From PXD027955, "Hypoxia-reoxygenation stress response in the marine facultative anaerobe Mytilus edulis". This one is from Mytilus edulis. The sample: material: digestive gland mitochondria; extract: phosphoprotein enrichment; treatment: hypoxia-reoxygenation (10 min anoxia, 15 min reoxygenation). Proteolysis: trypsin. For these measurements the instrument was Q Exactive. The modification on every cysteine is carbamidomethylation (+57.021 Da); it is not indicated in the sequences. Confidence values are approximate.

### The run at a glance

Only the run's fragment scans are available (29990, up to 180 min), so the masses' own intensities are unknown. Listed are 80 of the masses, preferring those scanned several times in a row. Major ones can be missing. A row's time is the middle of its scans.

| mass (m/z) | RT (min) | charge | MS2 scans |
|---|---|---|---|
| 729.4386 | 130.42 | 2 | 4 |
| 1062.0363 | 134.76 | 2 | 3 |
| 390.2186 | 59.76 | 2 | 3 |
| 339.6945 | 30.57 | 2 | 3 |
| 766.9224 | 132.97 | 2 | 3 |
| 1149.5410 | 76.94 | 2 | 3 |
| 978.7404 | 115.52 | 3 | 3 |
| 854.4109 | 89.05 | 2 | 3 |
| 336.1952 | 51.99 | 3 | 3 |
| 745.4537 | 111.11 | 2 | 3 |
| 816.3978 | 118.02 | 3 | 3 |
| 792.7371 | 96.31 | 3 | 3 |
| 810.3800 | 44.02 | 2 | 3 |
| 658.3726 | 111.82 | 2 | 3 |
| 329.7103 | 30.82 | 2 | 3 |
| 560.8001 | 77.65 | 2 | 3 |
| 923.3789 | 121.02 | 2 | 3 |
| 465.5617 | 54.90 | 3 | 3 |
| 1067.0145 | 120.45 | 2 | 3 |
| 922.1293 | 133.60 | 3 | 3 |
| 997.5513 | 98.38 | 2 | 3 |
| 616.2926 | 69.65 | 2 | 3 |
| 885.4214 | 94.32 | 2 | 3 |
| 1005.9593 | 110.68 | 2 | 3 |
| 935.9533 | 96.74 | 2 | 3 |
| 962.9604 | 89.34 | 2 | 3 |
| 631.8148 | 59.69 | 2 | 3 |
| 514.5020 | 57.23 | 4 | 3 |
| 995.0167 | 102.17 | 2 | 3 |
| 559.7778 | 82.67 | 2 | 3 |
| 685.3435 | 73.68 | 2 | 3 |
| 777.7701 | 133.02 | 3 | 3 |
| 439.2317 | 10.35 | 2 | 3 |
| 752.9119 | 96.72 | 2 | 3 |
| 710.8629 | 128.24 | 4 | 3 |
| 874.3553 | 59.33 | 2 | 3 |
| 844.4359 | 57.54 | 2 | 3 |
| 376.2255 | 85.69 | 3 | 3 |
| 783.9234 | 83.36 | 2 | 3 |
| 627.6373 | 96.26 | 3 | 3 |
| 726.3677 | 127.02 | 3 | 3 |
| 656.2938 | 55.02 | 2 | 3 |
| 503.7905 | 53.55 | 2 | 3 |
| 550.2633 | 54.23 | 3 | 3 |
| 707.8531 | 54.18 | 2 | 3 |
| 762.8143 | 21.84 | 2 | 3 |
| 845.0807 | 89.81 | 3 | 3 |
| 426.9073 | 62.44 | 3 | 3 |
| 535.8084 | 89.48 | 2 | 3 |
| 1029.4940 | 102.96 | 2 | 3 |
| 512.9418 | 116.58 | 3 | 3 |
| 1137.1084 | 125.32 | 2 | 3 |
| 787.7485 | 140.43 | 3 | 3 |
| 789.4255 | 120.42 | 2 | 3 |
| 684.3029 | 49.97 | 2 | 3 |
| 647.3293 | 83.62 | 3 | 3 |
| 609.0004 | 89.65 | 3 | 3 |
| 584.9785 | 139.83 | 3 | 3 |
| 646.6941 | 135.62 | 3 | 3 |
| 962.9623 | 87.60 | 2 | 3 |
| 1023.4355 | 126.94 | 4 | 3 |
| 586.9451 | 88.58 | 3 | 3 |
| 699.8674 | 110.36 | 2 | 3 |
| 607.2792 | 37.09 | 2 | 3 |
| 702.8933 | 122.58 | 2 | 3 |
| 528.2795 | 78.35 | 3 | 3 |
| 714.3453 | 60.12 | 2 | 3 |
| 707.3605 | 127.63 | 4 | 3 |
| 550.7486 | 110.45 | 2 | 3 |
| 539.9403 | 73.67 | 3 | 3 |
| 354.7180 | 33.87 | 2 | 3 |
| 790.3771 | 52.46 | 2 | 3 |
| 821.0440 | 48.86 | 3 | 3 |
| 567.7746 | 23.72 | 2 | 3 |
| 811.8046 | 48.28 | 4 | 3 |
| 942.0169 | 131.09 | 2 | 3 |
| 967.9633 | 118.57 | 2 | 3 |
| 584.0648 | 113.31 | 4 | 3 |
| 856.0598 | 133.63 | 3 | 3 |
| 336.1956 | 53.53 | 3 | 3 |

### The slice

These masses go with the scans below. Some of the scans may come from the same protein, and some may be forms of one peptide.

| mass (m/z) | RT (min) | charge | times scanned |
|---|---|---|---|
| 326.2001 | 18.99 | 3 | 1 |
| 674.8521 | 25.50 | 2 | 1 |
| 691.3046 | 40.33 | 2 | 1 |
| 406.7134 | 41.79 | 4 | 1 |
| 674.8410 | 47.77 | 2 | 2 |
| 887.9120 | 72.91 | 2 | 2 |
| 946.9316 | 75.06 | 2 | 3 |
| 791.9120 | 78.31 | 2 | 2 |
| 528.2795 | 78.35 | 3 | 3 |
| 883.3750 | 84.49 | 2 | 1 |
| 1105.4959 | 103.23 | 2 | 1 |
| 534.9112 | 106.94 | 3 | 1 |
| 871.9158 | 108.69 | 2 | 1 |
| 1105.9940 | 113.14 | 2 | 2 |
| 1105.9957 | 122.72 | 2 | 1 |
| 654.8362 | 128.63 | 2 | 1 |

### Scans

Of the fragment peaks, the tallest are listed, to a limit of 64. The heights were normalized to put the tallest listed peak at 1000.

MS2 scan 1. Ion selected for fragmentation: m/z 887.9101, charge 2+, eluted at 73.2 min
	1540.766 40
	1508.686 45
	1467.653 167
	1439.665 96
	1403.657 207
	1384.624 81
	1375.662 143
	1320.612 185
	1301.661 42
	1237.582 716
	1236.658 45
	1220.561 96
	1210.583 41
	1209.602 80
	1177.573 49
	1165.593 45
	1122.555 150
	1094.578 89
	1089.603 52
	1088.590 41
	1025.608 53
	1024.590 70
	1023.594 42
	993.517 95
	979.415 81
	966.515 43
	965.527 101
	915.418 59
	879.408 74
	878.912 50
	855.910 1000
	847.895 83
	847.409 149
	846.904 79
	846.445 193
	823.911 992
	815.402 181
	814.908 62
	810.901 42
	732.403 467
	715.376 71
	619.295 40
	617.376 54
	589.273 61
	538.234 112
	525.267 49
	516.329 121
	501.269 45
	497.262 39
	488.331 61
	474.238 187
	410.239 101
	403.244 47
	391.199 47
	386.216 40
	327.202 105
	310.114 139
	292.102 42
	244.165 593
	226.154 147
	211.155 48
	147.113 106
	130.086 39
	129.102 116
ID: RVFITDNFEDM(ox)M(ox)PK [0.99]
Peak identities: {"147.11": "y1", "244.17": "y2", "391.20": "y3", "538.23": "y4", "403.24": "b3", "516.33": "b4", "617.38": "b5", "732.40": "b6", "846.45": "b7", "993.52": "b8", "497.26": "b8++", "1122.56": "b9", "1237.58": "b10", "619.30": "b10++", "1384.62": "b11", "129.10": "y1-H2O", "130.09": "y1-NH3", "226.15": "y2-H2O", "327.20": "y3-CH4SO", "474.24": "y4-CH4SO", "979.42": "y8-CH4SO", "386.22": "b3-NH3", "715.38": "b6-NH3", "1220.56": "b10-NH3", "1320.61": "b11-CH4SO", "1467.65": "b12-CH4SO", "488.33": "a4", "855.91": "p-CH4SO++", "878.91": "p-H2O++", "879.41": "p-H2O++ isotope"}

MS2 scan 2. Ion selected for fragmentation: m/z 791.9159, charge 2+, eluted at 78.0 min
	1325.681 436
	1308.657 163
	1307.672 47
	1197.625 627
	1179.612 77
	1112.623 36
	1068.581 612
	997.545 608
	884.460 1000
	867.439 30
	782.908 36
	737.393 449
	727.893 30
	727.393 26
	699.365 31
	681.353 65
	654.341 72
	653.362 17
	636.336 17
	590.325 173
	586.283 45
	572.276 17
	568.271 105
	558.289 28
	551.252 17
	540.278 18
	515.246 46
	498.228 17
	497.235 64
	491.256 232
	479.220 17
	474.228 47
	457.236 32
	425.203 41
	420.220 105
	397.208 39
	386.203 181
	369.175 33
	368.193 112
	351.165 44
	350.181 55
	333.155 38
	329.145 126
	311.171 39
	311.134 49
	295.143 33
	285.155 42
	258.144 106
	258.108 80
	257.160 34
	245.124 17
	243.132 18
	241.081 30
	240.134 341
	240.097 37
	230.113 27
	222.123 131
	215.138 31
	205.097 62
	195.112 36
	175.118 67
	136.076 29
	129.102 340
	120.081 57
ID: EKQEAIFFVAGTSR [0.99]
Peak identities: {"175.12": "y1", "420.22": "y4", "491.26": "y5", "590.33": "y6", "737.39": "y7", "884.46": "y8", "997.55": "y9", "1068.58": "y10", "1197.63": "y11", "1325.68": "y12", "727.39": "y13++", "258.14": "b2", "386.20": "b3", "515.25": "b4", "586.28": "b5", "699.37": "b6", "245.12": "y2-NH3", "474.23": "y5-NH3", "867.44": "y8-NH3", "1179.61": "y11-H2O", "1307.67": "y12-H2O", "1308.66": "y12-NH3", "654.34": "y12-H2O++", "240.13": "b2-H2O", "368.19": "b3-H2O", "369.18": "b3-NH3", "497.24": "b4-H2O", "568.27": "b5-H2O", "681.35": "b6-H2O", "558.29": "a5", "782.91": "p-H2O++", "230.11": "internal AGT", "240.10": "internal QE-H2O", "257.16": "internal KQ", "258.11": "internal QE", "295.14": "internal FF", "311.13": "internal QEA-H2O", "329.15": "internal QEA", "457.24": "internal KQEA", "120.08": "imm. F", "727.89": "y13++ isotope"}

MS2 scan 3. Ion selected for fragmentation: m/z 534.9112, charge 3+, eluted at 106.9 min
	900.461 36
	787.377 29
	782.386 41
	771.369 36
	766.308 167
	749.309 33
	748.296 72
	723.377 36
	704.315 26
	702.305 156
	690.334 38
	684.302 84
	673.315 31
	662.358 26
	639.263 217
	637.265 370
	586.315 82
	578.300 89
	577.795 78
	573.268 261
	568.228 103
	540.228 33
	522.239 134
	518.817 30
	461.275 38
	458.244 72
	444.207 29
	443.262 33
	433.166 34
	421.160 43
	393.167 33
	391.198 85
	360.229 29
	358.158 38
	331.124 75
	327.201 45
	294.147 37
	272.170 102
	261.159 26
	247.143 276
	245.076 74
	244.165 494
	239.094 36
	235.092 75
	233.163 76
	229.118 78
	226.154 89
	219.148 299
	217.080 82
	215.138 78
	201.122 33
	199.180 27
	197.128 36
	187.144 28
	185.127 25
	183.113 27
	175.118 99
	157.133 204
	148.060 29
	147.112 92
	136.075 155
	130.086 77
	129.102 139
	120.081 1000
Against scan 1, the neutral mass is about 172.09 Da lighter. Shared peaks include that scan's y1, y2 and y3.
ID: VFITDNFEDMM(ox)PK [0.95]
Peak identities: {"147.11": "y1", "244.17": "y2", "391.20": "y3", "522.24": "y4", "637.27": "y5", "766.31": "y6", "247.14": "b2", "360.23": "b3", "461.28": "b4", "129.10": "y1-H2O", "130.09": "y1-NH3", "226.15": "y2-H2O", "327.20": "y3-CH4SO", "458.24": "y4-CH4SO", "573.27": "y5-CH4SO", "702.31": "y6-CH4SO", "748.30": "y6-H2O", "443.26": "b4-H2O", "673.32": "b6-NH3", "219.15": "a2", "187.14": "internal IT-CO", "197.13": "internal IT-H2O", "215.14": "internal IT", "217.08": "internal TD", "233.16": "internal FI-CO", "245.08": "internal ED", "261.16": "internal FI", "331.12": "internal TDN", "444.21": "internal ITDN", "120.08": "imm. F"}

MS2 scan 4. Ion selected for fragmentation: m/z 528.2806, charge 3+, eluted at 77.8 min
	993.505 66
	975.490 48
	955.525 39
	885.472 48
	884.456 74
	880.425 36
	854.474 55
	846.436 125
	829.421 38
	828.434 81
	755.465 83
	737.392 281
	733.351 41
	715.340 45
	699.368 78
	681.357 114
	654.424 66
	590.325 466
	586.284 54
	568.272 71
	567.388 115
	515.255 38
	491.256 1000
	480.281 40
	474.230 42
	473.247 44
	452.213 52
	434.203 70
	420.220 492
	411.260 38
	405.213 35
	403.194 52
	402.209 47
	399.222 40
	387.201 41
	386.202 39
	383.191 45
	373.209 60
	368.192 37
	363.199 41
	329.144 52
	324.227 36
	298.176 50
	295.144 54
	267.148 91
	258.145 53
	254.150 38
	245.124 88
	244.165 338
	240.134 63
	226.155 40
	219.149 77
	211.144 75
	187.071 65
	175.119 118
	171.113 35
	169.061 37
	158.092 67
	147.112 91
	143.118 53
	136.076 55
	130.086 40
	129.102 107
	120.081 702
Same neutral mass as scan 2, in a different charge state and at about the same time. Shared peaks include scan 2's b5, b6, y1, y4, y5, y6, y7 and y8.
ID: EKQEAIFFVAGTSR [0.99]
Peak identities: {"175.12": "y1", "363.20": "y3", "420.22": "y4", "491.26": "y5", "590.33": "y6", "737.39": "y7", "884.46": "y8", "258.15": "b2", "386.20": "b3", "586.28": "b5", "699.37": "b6", "846.44": "b7", "993.51": "b8", "158.09": "y1-NH3", "245.12": "y2-NH3", "402.21": "y4-H2O", "403.19": "y4-NH3", "473.25": "y5-H2O", "474.23": "y5-NH3", "240.13": "b2-H2O", "368.19": "b3-H2O", "568.27": "b5-H2O", "681.36": "b6-H2O", "975.49": "b8-H2O", "143.12": "internal VA-CO", "171.11": "internal VA", "267.15": "internal FF-CO", "295.14": "internal FF", "329.14": "internal QEA", "120.08": "imm. F"}

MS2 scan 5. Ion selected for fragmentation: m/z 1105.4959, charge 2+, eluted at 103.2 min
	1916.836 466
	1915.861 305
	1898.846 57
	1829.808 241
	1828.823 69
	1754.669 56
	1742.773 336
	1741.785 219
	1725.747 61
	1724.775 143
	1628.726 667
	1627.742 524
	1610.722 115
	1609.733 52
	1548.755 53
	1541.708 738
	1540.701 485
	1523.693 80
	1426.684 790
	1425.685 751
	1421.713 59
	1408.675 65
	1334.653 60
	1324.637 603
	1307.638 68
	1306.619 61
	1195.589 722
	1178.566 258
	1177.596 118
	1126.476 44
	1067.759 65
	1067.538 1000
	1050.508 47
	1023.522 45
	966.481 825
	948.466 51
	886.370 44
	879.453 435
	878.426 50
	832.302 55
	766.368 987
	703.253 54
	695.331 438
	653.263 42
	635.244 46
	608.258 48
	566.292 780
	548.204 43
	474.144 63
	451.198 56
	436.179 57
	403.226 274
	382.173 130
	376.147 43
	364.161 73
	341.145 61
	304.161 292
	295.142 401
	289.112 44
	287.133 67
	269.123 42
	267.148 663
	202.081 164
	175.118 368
ID: FFSSNSDTEQTSLAEYVER [0.99]
Peak identities: {"175.12": "y1", "304.16": "y2", "403.23": "y3", "566.29": "y4", "695.33": "y5", "766.37": "y6", "879.45": "y7", "966.48": "y8", "1067.54": "y9", "1195.59": "y10", "1324.64": "y11", "1425.69": "y12", "1540.70": "y13", "1627.74": "y14", "1741.79": "y15", "1828.82": "y16", "1915.86": "y17", "295.14": "b2", "382.17": "b3", "886.37": "b8", "287.13": "y2-NH3", "948.47": "y8-H2O", "1050.51": "y9-NH3", "1177.60": "y10-H2O", "1178.57": "y10-NH3", "1306.62": "y11-H2O", "1408.68": "y12-NH3", "1523.69": "y13-NH3", "1609.73": "y14-H2O", "1610.72": "y14-NH3", "1724.78": "y15-NH3", "1898.85": "y17-NH3", "364.16": "b3-H2O", "451.20": "b4-H2O", "653.26": "b6-NH3", "267.15": "a2", "202.08": "internal SN", "289.11": "internal SSN", "376.15": "internal SSNS", "436.18": "internal FSSN", "1426.68": "y12 isotope", "1541.71": "y13 isotope", "1742.77": "y15 isotope"}

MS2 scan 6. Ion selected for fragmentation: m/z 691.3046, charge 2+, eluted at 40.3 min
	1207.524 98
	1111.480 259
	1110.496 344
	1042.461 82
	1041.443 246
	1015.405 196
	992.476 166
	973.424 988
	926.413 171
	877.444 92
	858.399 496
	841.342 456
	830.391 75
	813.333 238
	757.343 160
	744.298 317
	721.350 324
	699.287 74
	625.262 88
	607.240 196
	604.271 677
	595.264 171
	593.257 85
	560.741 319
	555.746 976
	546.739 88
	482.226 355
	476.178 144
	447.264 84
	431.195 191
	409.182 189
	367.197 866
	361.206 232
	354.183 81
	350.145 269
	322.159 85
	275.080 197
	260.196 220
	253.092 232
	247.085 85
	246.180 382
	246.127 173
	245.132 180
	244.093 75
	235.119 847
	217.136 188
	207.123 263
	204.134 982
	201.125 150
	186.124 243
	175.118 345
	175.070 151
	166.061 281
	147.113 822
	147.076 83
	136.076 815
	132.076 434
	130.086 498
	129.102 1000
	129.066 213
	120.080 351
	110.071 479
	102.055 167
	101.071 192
ID: SSPHDTFQN(deam)YGK [0.99]
Peak identities: {"147.11": "y1", "204.13": "y2", "367.20": "y3", "482.23": "y4", "757.34": "y6", "858.40": "y7", "973.42": "y8", "1110.50": "y9", "555.75": "y9++", "1207.52": "y10", "604.27": "y10++", "175.07": "b2", "409.18": "b4", "625.26": "b6", "1015.41": "b9", "129.10": "y1-H2O", "130.09": "y1-NH3", "186.12": "y2-H2O", "593.26": "y5-NH3", "546.74": "y9-H2O++", "595.26": "y10-H2O++", "607.24": "b6-H2O", "147.08": "a2", "207.12": "internal PH-CO", "235.12": "internal PH", "244.09": "internal QN(deam)", "253.09": "internal HD", "350.15": "internal PHD", "101.07": "imm. Q", "110.07": "imm. H", "120.08": "imm. F", "136.08": "imm. Y"}

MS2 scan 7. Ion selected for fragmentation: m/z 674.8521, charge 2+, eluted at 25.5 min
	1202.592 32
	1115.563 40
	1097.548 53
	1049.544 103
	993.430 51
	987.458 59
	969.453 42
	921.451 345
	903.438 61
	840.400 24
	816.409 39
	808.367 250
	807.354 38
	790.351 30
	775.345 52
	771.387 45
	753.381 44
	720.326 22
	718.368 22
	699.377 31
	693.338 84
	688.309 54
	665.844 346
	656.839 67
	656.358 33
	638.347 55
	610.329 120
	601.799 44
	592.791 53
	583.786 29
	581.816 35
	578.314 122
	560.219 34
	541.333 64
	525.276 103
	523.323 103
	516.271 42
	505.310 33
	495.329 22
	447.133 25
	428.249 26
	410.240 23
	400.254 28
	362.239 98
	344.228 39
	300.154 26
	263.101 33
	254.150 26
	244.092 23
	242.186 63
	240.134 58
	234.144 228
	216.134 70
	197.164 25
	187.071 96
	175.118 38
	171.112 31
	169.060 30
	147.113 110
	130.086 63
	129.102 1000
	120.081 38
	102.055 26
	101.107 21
ID: EGLKLDDSEKSK [0.99]
Peak identities: {"147.11": "y1", "234.14": "y2", "362.24": "y3", "578.31": "y5", "693.34": "y6", "808.37": "y7", "921.45": "y8", "1049.54": "y9", "525.28": "y9++", "581.82": "y10++", "610.33": "y11++", "187.07": "b2", "300.15": "b3", "428.25": "b4", "541.33": "b5", "656.36": "b6", "771.39": "b7", "987.46": "b9", "1115.56": "b10", "1202.59": "b11", "601.80": "b11++", "129.10": "y1-H2O", "130.09": "y1-NH3", "216.13": "y2-H2O", "344.23": "y3-H2O", "790.35": "y7-H2O", "903.44": "y8-H2O", "516.27": "y9-H2O++", "169.06": "b2-H2O", "410.24": "b4-H2O", "523.32": "b5-H2O", "638.35": "b6-H2O", "753.38": "b7-H2O", "840.40": "b8-H2O", "969.45": "b9-H2O", "1097.55": "b10-H2O", "592.79": "b11-H2O++", "102.06": "a1", "400.25": "a4", "665.84": "p-H2O++", "171.11": "internal GL", "242.19": "internal LK", "447.13": "internal DDSE", "101.11": "imm. K"}

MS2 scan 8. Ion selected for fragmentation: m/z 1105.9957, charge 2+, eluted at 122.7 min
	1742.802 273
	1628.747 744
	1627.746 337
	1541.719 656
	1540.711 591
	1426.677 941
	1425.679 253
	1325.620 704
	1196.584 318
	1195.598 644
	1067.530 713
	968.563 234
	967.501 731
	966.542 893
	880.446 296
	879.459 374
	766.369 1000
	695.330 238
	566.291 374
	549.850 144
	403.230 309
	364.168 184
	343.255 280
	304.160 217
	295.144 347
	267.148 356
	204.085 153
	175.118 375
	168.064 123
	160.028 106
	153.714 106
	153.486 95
ID: FFSSNSDTEQTSLAEYVER picked at isotope +1 [0.75] or FFSSNSDTEQ(deam)TSLAEYVER [0.05] or FFSSN(deam)SDTEQTSLAEYVER [0.05]
Peak identities (first sequence): {"175.12": "y1", "304.16": "y2", "403.23": "y3", "566.29": "y4", "695.33": "y5", "766.37": "y6", "879.46": "y7", "1067.53": "y9", "1195.60": "y10", "1425.68": "y12", "1540.71": "y13", "1627.75": "y14", "295.14": "b2", "364.17": "b3-H2O", "267.15": "a2", "1426.68": "y12 isotope", "1541.72": "y13 isotope", "1628.75": "y14 isotope"}

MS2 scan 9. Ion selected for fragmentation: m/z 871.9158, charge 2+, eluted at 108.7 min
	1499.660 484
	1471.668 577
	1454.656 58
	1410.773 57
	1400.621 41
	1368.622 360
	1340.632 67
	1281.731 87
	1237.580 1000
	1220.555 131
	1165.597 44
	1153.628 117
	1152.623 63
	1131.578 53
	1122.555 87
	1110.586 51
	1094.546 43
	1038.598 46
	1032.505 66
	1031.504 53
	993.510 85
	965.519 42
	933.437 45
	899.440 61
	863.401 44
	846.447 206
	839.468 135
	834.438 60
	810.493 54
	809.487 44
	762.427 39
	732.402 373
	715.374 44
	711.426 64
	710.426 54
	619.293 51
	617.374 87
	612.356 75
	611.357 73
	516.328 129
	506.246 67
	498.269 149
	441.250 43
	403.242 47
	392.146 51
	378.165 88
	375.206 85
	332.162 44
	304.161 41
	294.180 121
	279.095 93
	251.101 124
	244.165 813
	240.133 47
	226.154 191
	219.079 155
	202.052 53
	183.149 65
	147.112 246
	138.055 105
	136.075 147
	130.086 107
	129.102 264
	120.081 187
Relative to scan 1, this peptide measures about 31.99 Da lighter. The peaks in common include scan 1's b6, b7, b8, b9, b10, b10++, y1 and y2. Shifted by that mass: scan 1's y4 to 506.25.
ID: RVFITDNFEDMMPK [0.99]
Peak identities: {"147.11": "y1", "244.17": "y2", "375.21": "y3", "506.25": "y4", "403.24": "b3", "516.33": "b4", "617.37": "b5", "732.40": "b6", "846.45": "b7", "993.51": "b8", "1122.56": "b9", "1237.58": "b10", "619.29": "b10++", "1368.62": "b11", "1499.66": "b12", "129.10": "y1-H2O", "130.09": "y1-NH3", "226.15": "y2-H2O", "715.37": "b6-NH3", "1220.56": "b10-NH3", "965.52": "a8", "1340.63": "a11", "1471.67": "a12", "863.40": "p-NH3++", "392.15": "internal FED", "120.08": "imm. F"}
Probably co-isolated: AM(ox)IEKDEVVVIGFFK [z=2] - b2 219.08, y2 294.18, b3 332.16, y3 441.25, y4 498.27, y5 611.36, y6 710.43, y7 809.49, b9 1031.50, y10 1152.62

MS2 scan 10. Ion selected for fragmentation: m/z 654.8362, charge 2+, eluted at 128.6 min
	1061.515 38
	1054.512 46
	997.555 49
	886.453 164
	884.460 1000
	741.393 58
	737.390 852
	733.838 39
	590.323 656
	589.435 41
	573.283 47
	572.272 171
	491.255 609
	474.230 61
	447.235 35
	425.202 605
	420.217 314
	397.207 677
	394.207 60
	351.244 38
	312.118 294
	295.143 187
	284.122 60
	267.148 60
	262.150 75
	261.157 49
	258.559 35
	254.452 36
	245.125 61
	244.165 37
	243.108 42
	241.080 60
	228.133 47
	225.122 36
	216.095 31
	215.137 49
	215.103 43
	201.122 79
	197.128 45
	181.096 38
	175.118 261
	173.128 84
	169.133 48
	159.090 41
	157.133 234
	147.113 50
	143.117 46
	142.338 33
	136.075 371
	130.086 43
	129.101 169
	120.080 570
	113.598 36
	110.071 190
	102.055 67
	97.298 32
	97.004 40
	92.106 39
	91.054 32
Compared with scan 2, this peptide measures about 274.16 Da lighter. Recurring here: that scan's y1, y4, y5, y6, y7 and y8. Moved by the same mass: scan 2's b4 to 241.08 (b2 here), b5 to 312.12 (b3 here), b6 to 425.20 (b4 here).
ID: (pyro)-QEAIFFVAGTSR [0.99]
Peak identities: {"175.12": "y1", "262.15": "y2", "420.22": "y4", "491.26": "y5", "590.32": "y6", "737.39": "y7", "884.46": "y8", "241.08": "b2", "312.12": "b3", "425.20": "b4", "572.27": "b5", "245.13": "y2-NH3", "474.23": "y5-NH3", "284.12": "a3", "397.21": "a4", "228.13": "internal VAG", "261.16": "internal IF", "267.15": "internal FF-CO", "295.14": "internal FF", "102.06": "imm. E", "120.08": "imm. F"}

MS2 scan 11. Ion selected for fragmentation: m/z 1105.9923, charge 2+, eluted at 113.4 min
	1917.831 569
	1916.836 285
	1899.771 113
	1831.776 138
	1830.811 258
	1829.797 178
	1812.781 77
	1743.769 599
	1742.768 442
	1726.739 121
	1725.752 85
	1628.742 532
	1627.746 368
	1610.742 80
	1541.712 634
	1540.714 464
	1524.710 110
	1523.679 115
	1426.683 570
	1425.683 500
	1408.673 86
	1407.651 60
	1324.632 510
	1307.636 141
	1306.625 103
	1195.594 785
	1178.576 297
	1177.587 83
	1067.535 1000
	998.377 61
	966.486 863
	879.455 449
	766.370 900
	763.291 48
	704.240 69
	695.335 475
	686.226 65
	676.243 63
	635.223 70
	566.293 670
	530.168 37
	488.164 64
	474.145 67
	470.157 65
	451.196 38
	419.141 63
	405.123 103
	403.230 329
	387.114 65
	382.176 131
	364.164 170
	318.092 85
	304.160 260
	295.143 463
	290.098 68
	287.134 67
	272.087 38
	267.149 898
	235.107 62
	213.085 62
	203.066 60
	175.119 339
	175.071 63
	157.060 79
Compared with scan 5, the neutral mass is about 0.99 Da heavier. Recurring here: scan 5's y7, y8, y9, y10, y11, y12, y13 and y14. Moved by the same mass: scan 5's y15 to 1742.77, y16 to 1829.80, y17 to 1916.84.
ID: FFSSN(deam)SDTEQTSLAEYVER [0.95]
Peak identities: {"175.12": "y1", "304.16": "y2", "403.23": "y3", "566.29": "y4", "695.34": "y5", "766.37": "y6", "879.46": "y7", "966.49": "y8", "1067.54": "y9", "1195.59": "y10", "1324.63": "y11", "1425.68": "y12", "1540.71": "y13", "1627.75": "y14", "1742.77": "y15", "1829.80": "y16", "1916.84": "y17", "295.14": "b2", "382.18": "b3", "287.13": "y2-NH3", "1177.59": "y10-H2O", "1178.58": "y10-NH3", "1306.63": "y11-H2O", "1523.68": "y13-NH3", "1725.75": "y15-NH3", "1812.78": "y16-NH3", "364.16": "b3-H2O", "451.20": "b4-H2O", "998.38": "b9-H2O", "267.15": "a2", "157.06": "internal SS-H2O", "175.07": "internal SS", "203.07": "internal SN(deam)", "235.11": "internal FS", "272.09": "internal SSN(deam)-H2O", "290.10": "internal SSN(deam)", "318.09": "internal N(deam)SD", "405.12": "internal SN(deam)SD", "419.14": "internal N(deam)SDT", "1307.64": "y11-H2O isotope", "1426.68": "y12 isotope", "1541.71": "y13 isotope", "1628.74": "y14 isotope", "1743.77": "y15 isotope", "1830.81": "y16 isotope", "1917.83": "y17 isotope"}

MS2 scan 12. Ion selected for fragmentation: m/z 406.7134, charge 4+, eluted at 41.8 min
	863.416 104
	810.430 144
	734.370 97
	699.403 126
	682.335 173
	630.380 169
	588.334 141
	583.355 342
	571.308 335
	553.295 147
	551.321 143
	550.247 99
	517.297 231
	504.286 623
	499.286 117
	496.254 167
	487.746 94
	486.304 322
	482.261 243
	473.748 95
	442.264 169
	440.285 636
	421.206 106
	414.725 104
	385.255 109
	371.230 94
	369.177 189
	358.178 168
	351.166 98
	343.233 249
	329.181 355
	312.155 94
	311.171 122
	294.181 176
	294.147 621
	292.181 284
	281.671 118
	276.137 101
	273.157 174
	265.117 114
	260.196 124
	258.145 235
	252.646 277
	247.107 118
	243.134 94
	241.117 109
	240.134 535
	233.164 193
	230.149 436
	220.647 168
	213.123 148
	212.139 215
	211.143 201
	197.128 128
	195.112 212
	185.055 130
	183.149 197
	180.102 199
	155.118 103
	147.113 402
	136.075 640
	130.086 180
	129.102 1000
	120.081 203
ID: KEALEKEYEPLM(ox)K [0.99]
Peak identities: {"147.11": "y1", "294.15": "y2", "504.29": "y4", "252.65": "y4++", "258.15": "b2", "329.18": "b3", "442.26": "b4", "571.31": "b5", "699.40": "b6", "414.73": "b7++", "496.25": "b8++", "129.10": "y1-H2O", "130.09": "y1-NH3", "276.14": "y2-H2O", "343.23": "y3-CH4SO", "440.29": "y4-CH4SO", "220.65": "y4-CH4SO++", "240.13": "b2-H2O", "241.12": "b2-NH3", "311.17": "b3-H2O", "312.16": "b3-NH3", "213.12": "b4-NH3++", "553.30": "b5-H2O", "810.43": "b7-H2O", "487.75": "b8-NH3++", "230.15": "a2", "183.15": "internal PL-CO", "211.14": "internal PL", "243.13": "internal LE", "358.18": "internal PLM(ox)", "371.23": "internal LEK", "421.21": "internal KEY", "550.25": "internal EKEY", "136.08": "imm. Y"}

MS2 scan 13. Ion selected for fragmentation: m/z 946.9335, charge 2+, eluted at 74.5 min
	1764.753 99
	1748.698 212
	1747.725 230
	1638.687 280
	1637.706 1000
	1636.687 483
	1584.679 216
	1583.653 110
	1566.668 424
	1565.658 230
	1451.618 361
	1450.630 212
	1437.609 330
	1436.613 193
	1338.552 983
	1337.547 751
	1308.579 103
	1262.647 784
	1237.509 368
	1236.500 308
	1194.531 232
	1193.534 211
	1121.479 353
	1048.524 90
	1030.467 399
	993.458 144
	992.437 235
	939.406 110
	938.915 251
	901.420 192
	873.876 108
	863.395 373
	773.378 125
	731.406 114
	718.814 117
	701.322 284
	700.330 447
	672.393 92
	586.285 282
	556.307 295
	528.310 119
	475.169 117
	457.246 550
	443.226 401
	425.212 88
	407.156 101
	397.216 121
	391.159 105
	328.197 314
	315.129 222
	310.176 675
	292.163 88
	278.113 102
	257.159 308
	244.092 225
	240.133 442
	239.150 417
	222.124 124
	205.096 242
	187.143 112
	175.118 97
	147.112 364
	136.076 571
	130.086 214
ID: KQADITDEEYNEFYK [0.99]
Peak identities: {"147.11": "y1", "310.18": "y2", "457.25": "y3", "586.29": "y4", "700.33": "y5", "863.40": "y6", "992.44": "y7", "1121.48": "y8", "1236.50": "y9", "1337.55": "y10", "1450.63": "y11", "1565.66": "y12", "1636.69": "y13", "1764.75": "y14", "257.16": "b2", "328.20": "b3", "443.23": "b4", "556.31": "b5", "901.42": "b8", "1030.47": "b9", "1193.53": "b10", "1436.61": "b12", "718.81": "b12++", "873.88": "b14++", "130.09": "y1-NH3", "292.16": "y2-H2O", "1747.73": "y14-NH3", "239.15": "b2-H2O", "240.13": "b2-NH3", "425.21": "b4-H2O", "1566.67": "b13-NH3", "528.31": "a5", "244.09": "internal NE", "278.11": "internal YN", "315.13": "internal QAD", "391.16": "internal NEF", "407.16": "internal EYN", "475.17": "internal TDEE", "136.08": "imm. Y", "1194.53": "b10 isotope", "1237.51": "y9 isotope", "1338.55": "y10 isotope", "1437.61": "b12 isotope"}

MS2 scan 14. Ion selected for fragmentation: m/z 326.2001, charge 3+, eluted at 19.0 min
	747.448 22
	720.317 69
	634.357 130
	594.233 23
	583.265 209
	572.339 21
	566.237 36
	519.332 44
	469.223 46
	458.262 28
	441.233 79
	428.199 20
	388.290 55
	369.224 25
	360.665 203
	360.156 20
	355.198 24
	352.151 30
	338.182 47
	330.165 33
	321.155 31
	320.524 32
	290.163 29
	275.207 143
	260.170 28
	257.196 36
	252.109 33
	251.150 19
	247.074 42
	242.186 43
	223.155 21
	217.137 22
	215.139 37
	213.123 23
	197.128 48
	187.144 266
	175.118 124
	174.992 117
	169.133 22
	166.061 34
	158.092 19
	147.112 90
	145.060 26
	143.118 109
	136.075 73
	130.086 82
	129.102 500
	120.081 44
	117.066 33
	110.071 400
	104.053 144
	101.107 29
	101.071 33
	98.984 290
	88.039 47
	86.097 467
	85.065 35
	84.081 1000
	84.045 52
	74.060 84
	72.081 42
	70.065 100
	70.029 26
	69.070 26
ID: KTLDMIKK [0.99]
Peak identities: {"147.11": "y1", "74.06": "y1++", "275.21": "y2", "388.29": "y3", "519.33": "y4", "260.17": "y4++", "634.36": "y5", "747.45": "y6", "458.26": "b4", "129.10": "y1-H2O", "130.09": "y1-NH3", "257.20": "y2-H2O", "213.12": "b2-NH3", "441.23": "b4-NH3", "101.11": "a1", "320.52": "p-NH3+++", "330.17": "internal TLD", "360.16": "internal LDM", "84.08": "imm. K-NH3", "86.10": "imm. L/I", "88.04": "imm. D", "104.05": "imm. M"}

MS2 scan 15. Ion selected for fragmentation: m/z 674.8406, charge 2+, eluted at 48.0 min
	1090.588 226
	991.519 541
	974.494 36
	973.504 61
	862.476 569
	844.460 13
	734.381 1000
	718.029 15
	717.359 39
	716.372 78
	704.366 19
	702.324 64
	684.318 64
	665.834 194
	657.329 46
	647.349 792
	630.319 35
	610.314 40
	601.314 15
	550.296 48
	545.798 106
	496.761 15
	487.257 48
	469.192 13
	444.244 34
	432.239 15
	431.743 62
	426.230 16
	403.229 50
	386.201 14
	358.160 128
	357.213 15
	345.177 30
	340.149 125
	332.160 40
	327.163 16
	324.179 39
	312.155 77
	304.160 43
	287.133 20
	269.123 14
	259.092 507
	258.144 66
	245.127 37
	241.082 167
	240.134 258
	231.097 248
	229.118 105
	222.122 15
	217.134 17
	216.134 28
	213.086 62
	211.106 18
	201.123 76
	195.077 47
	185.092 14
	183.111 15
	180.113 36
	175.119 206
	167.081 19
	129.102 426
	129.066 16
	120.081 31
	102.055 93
ID: EEVEKSPFVER [0.99]
Peak identities: {"175.12": "y1", "304.16": "y2", "403.23": "y3", "550.30": "y4", "647.35": "y5", "324.18": "y5++", "734.38": "y6", "862.48": "y7", "431.74": "y7++", "991.52": "y8", "1090.59": "y9", "545.80": "y9++", "610.31": "y10++", "259.09": "b2", "358.16": "b3", "702.32": "b6", "287.13": "y2-NH3", "386.20": "y3-NH3", "630.32": "y5-NH3", "716.37": "y6-H2O", "717.36": "y6-NH3", "844.46": "y7-H2O", "973.50": "y8-H2O", "974.49": "y8-NH3", "487.26": "y8-H2O++", "601.31": "y10-H2O++", "241.08": "b2-H2O", "340.15": "b3-H2O", "469.19": "b4-H2O", "684.32": "b6-H2O", "102.06": "a1", "231.10": "a2", "665.83": "p-H2O++", "167.08": "internal SP-H2O", "185.09": "internal SP", "201.12": "internal EV-CO", "211.11": "internal EV-H2O", "216.13": "internal KS", "217.13": "internal PF-CO", "229.12": "internal EV", "240.13": "internal EK-H2O", "245.13": "internal PF", "258.14": "internal EK", "327.16": "internal EKS-H2O", "332.16": "internal SPF", "345.18": "internal EKS", "357.21": "internal VEK", "444.24": "internal VEKS", "120.08": "imm. F"}

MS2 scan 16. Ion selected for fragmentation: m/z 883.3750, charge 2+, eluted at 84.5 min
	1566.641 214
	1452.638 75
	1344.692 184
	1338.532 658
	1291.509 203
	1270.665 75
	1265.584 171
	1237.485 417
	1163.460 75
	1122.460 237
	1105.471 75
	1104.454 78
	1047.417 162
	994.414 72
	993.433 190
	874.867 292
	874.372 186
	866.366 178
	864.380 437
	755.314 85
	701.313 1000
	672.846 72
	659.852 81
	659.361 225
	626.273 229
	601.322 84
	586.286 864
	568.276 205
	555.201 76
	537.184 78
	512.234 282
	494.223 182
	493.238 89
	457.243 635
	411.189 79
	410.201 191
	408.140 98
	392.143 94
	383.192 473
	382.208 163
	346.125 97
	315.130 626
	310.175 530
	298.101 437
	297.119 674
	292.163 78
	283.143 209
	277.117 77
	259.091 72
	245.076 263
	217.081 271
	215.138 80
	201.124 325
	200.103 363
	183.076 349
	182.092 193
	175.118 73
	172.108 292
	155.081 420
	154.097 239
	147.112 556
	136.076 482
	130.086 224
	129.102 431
Compared with scan 13, this peptide measures about 127.12 Da lighter. Recurring here: that scan's y1, y2, y3 and y4.
ID: QADITDEEYN(deam)EFYK [0.99]
Peak identities: {"147.11": "y1", "310.18": "y2", "457.24": "y3", "586.29": "y4", "701.31": "y5", "864.38": "y6", "1122.46": "y8", "1237.49": "y9", "1338.53": "y10", "1566.64": "y12", "200.10": "b2", "315.13": "b3", "129.10": "y1-H2O", "130.09": "y1-NH3", "292.16": "y2-H2O", "568.28": "y4-H2O", "1104.45": "y8-H2O", "182.09": "b2-H2O", "183.08": "b2-NH3", "297.12": "b3-H2O", "298.10": "b3-NH3", "410.20": "b4-H2O", "411.19": "b4-NH3", "512.23": "b5-NH3", "626.27": "b6-H2O", "755.31": "b7-H2O", "1047.42": "b9-H2O", "172.11": "a2", "874.37": "p-H2O++", "874.87": "p-NH3++", "215.14": "internal IT", "217.08": "internal TD", "245.08": "internal DE", "259.09": "internal EE", "277.12": "internal EF", "346.13": "internal TDE", "392.14": "internal N(deam)EF", "408.14": "internal EYN(deam)", "537.18": "internal DEEY", "136.08": "imm. Y"}

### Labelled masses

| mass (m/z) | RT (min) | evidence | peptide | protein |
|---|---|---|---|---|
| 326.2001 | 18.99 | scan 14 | KTLDMIKK | HSP90B (A0A8S3SEB5) |
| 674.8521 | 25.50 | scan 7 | EGLKLDDSEKSK | HSP90B (A0A8S3SEB5) |
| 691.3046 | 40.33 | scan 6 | SSPHDTFQN(deam)YGK | HSP90B (A0A8S3SEB5) |
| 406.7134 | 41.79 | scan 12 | KEALEKEYEPLM(ox)K | HSP90B (A0A8S3SEB5) |
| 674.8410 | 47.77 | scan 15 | EEVEKSPFVER | HSP90B (A0A8S3SEB5) |
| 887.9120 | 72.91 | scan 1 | RVFITDNFEDM(ox)M(ox)PK | HSP90B (A0A8S3SEB5) |
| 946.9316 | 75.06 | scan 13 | KQADITDEEYNEFYK | HSP90B (A0A8S3SEB5) |
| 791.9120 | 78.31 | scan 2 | EKQEAIFFVAGTSR | HSP90B (A0A8S3SEB5) |
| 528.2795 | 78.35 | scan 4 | EKQEAIFFVAGTSR | HSP90B (A0A8S3SEB5) |
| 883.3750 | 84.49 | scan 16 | QADITDEEYN(deam)EFYK | HSP90B (A0A8S3SEB5) |
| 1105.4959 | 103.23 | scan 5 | FFSSNSDTEQTSLAEYVER | HSP90B (A0A8S3SEB5) |
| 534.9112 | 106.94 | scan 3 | VFITDNFEDMM(ox)PK | HSP90B (A0A8S3SEB5) |
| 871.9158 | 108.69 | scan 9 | RVFITDNFEDMMPK | HSP90B (A0A8S3SEB5) |
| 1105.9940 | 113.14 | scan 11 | FFSSN(deam)SDTEQTSLAEYVER | HSP90B (A0A8S3SEB5) |
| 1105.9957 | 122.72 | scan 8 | FFSSNSDTEQTSLAEYVER picked at isotope +1 (modification uncertain) | HSP90B (A0A8S3SEB5) |
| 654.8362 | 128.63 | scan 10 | (pyro)-QEAIFFVAGTSR | HSP90B (A0A8S3SEB5) |

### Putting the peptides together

- Scans 1, 2, 3, 4, 5, 6, 7, 8, 9, 10, 11, 12, 13, 14, 15 and 16: 12 peptides of HSP90B (MEDL_30224, A0A8S3SEB5). These scans cover residues 11-25, 57-68, 79-92, 131-138, 175-193, 196-220, 257-268 and 271-283 of its 430 residues.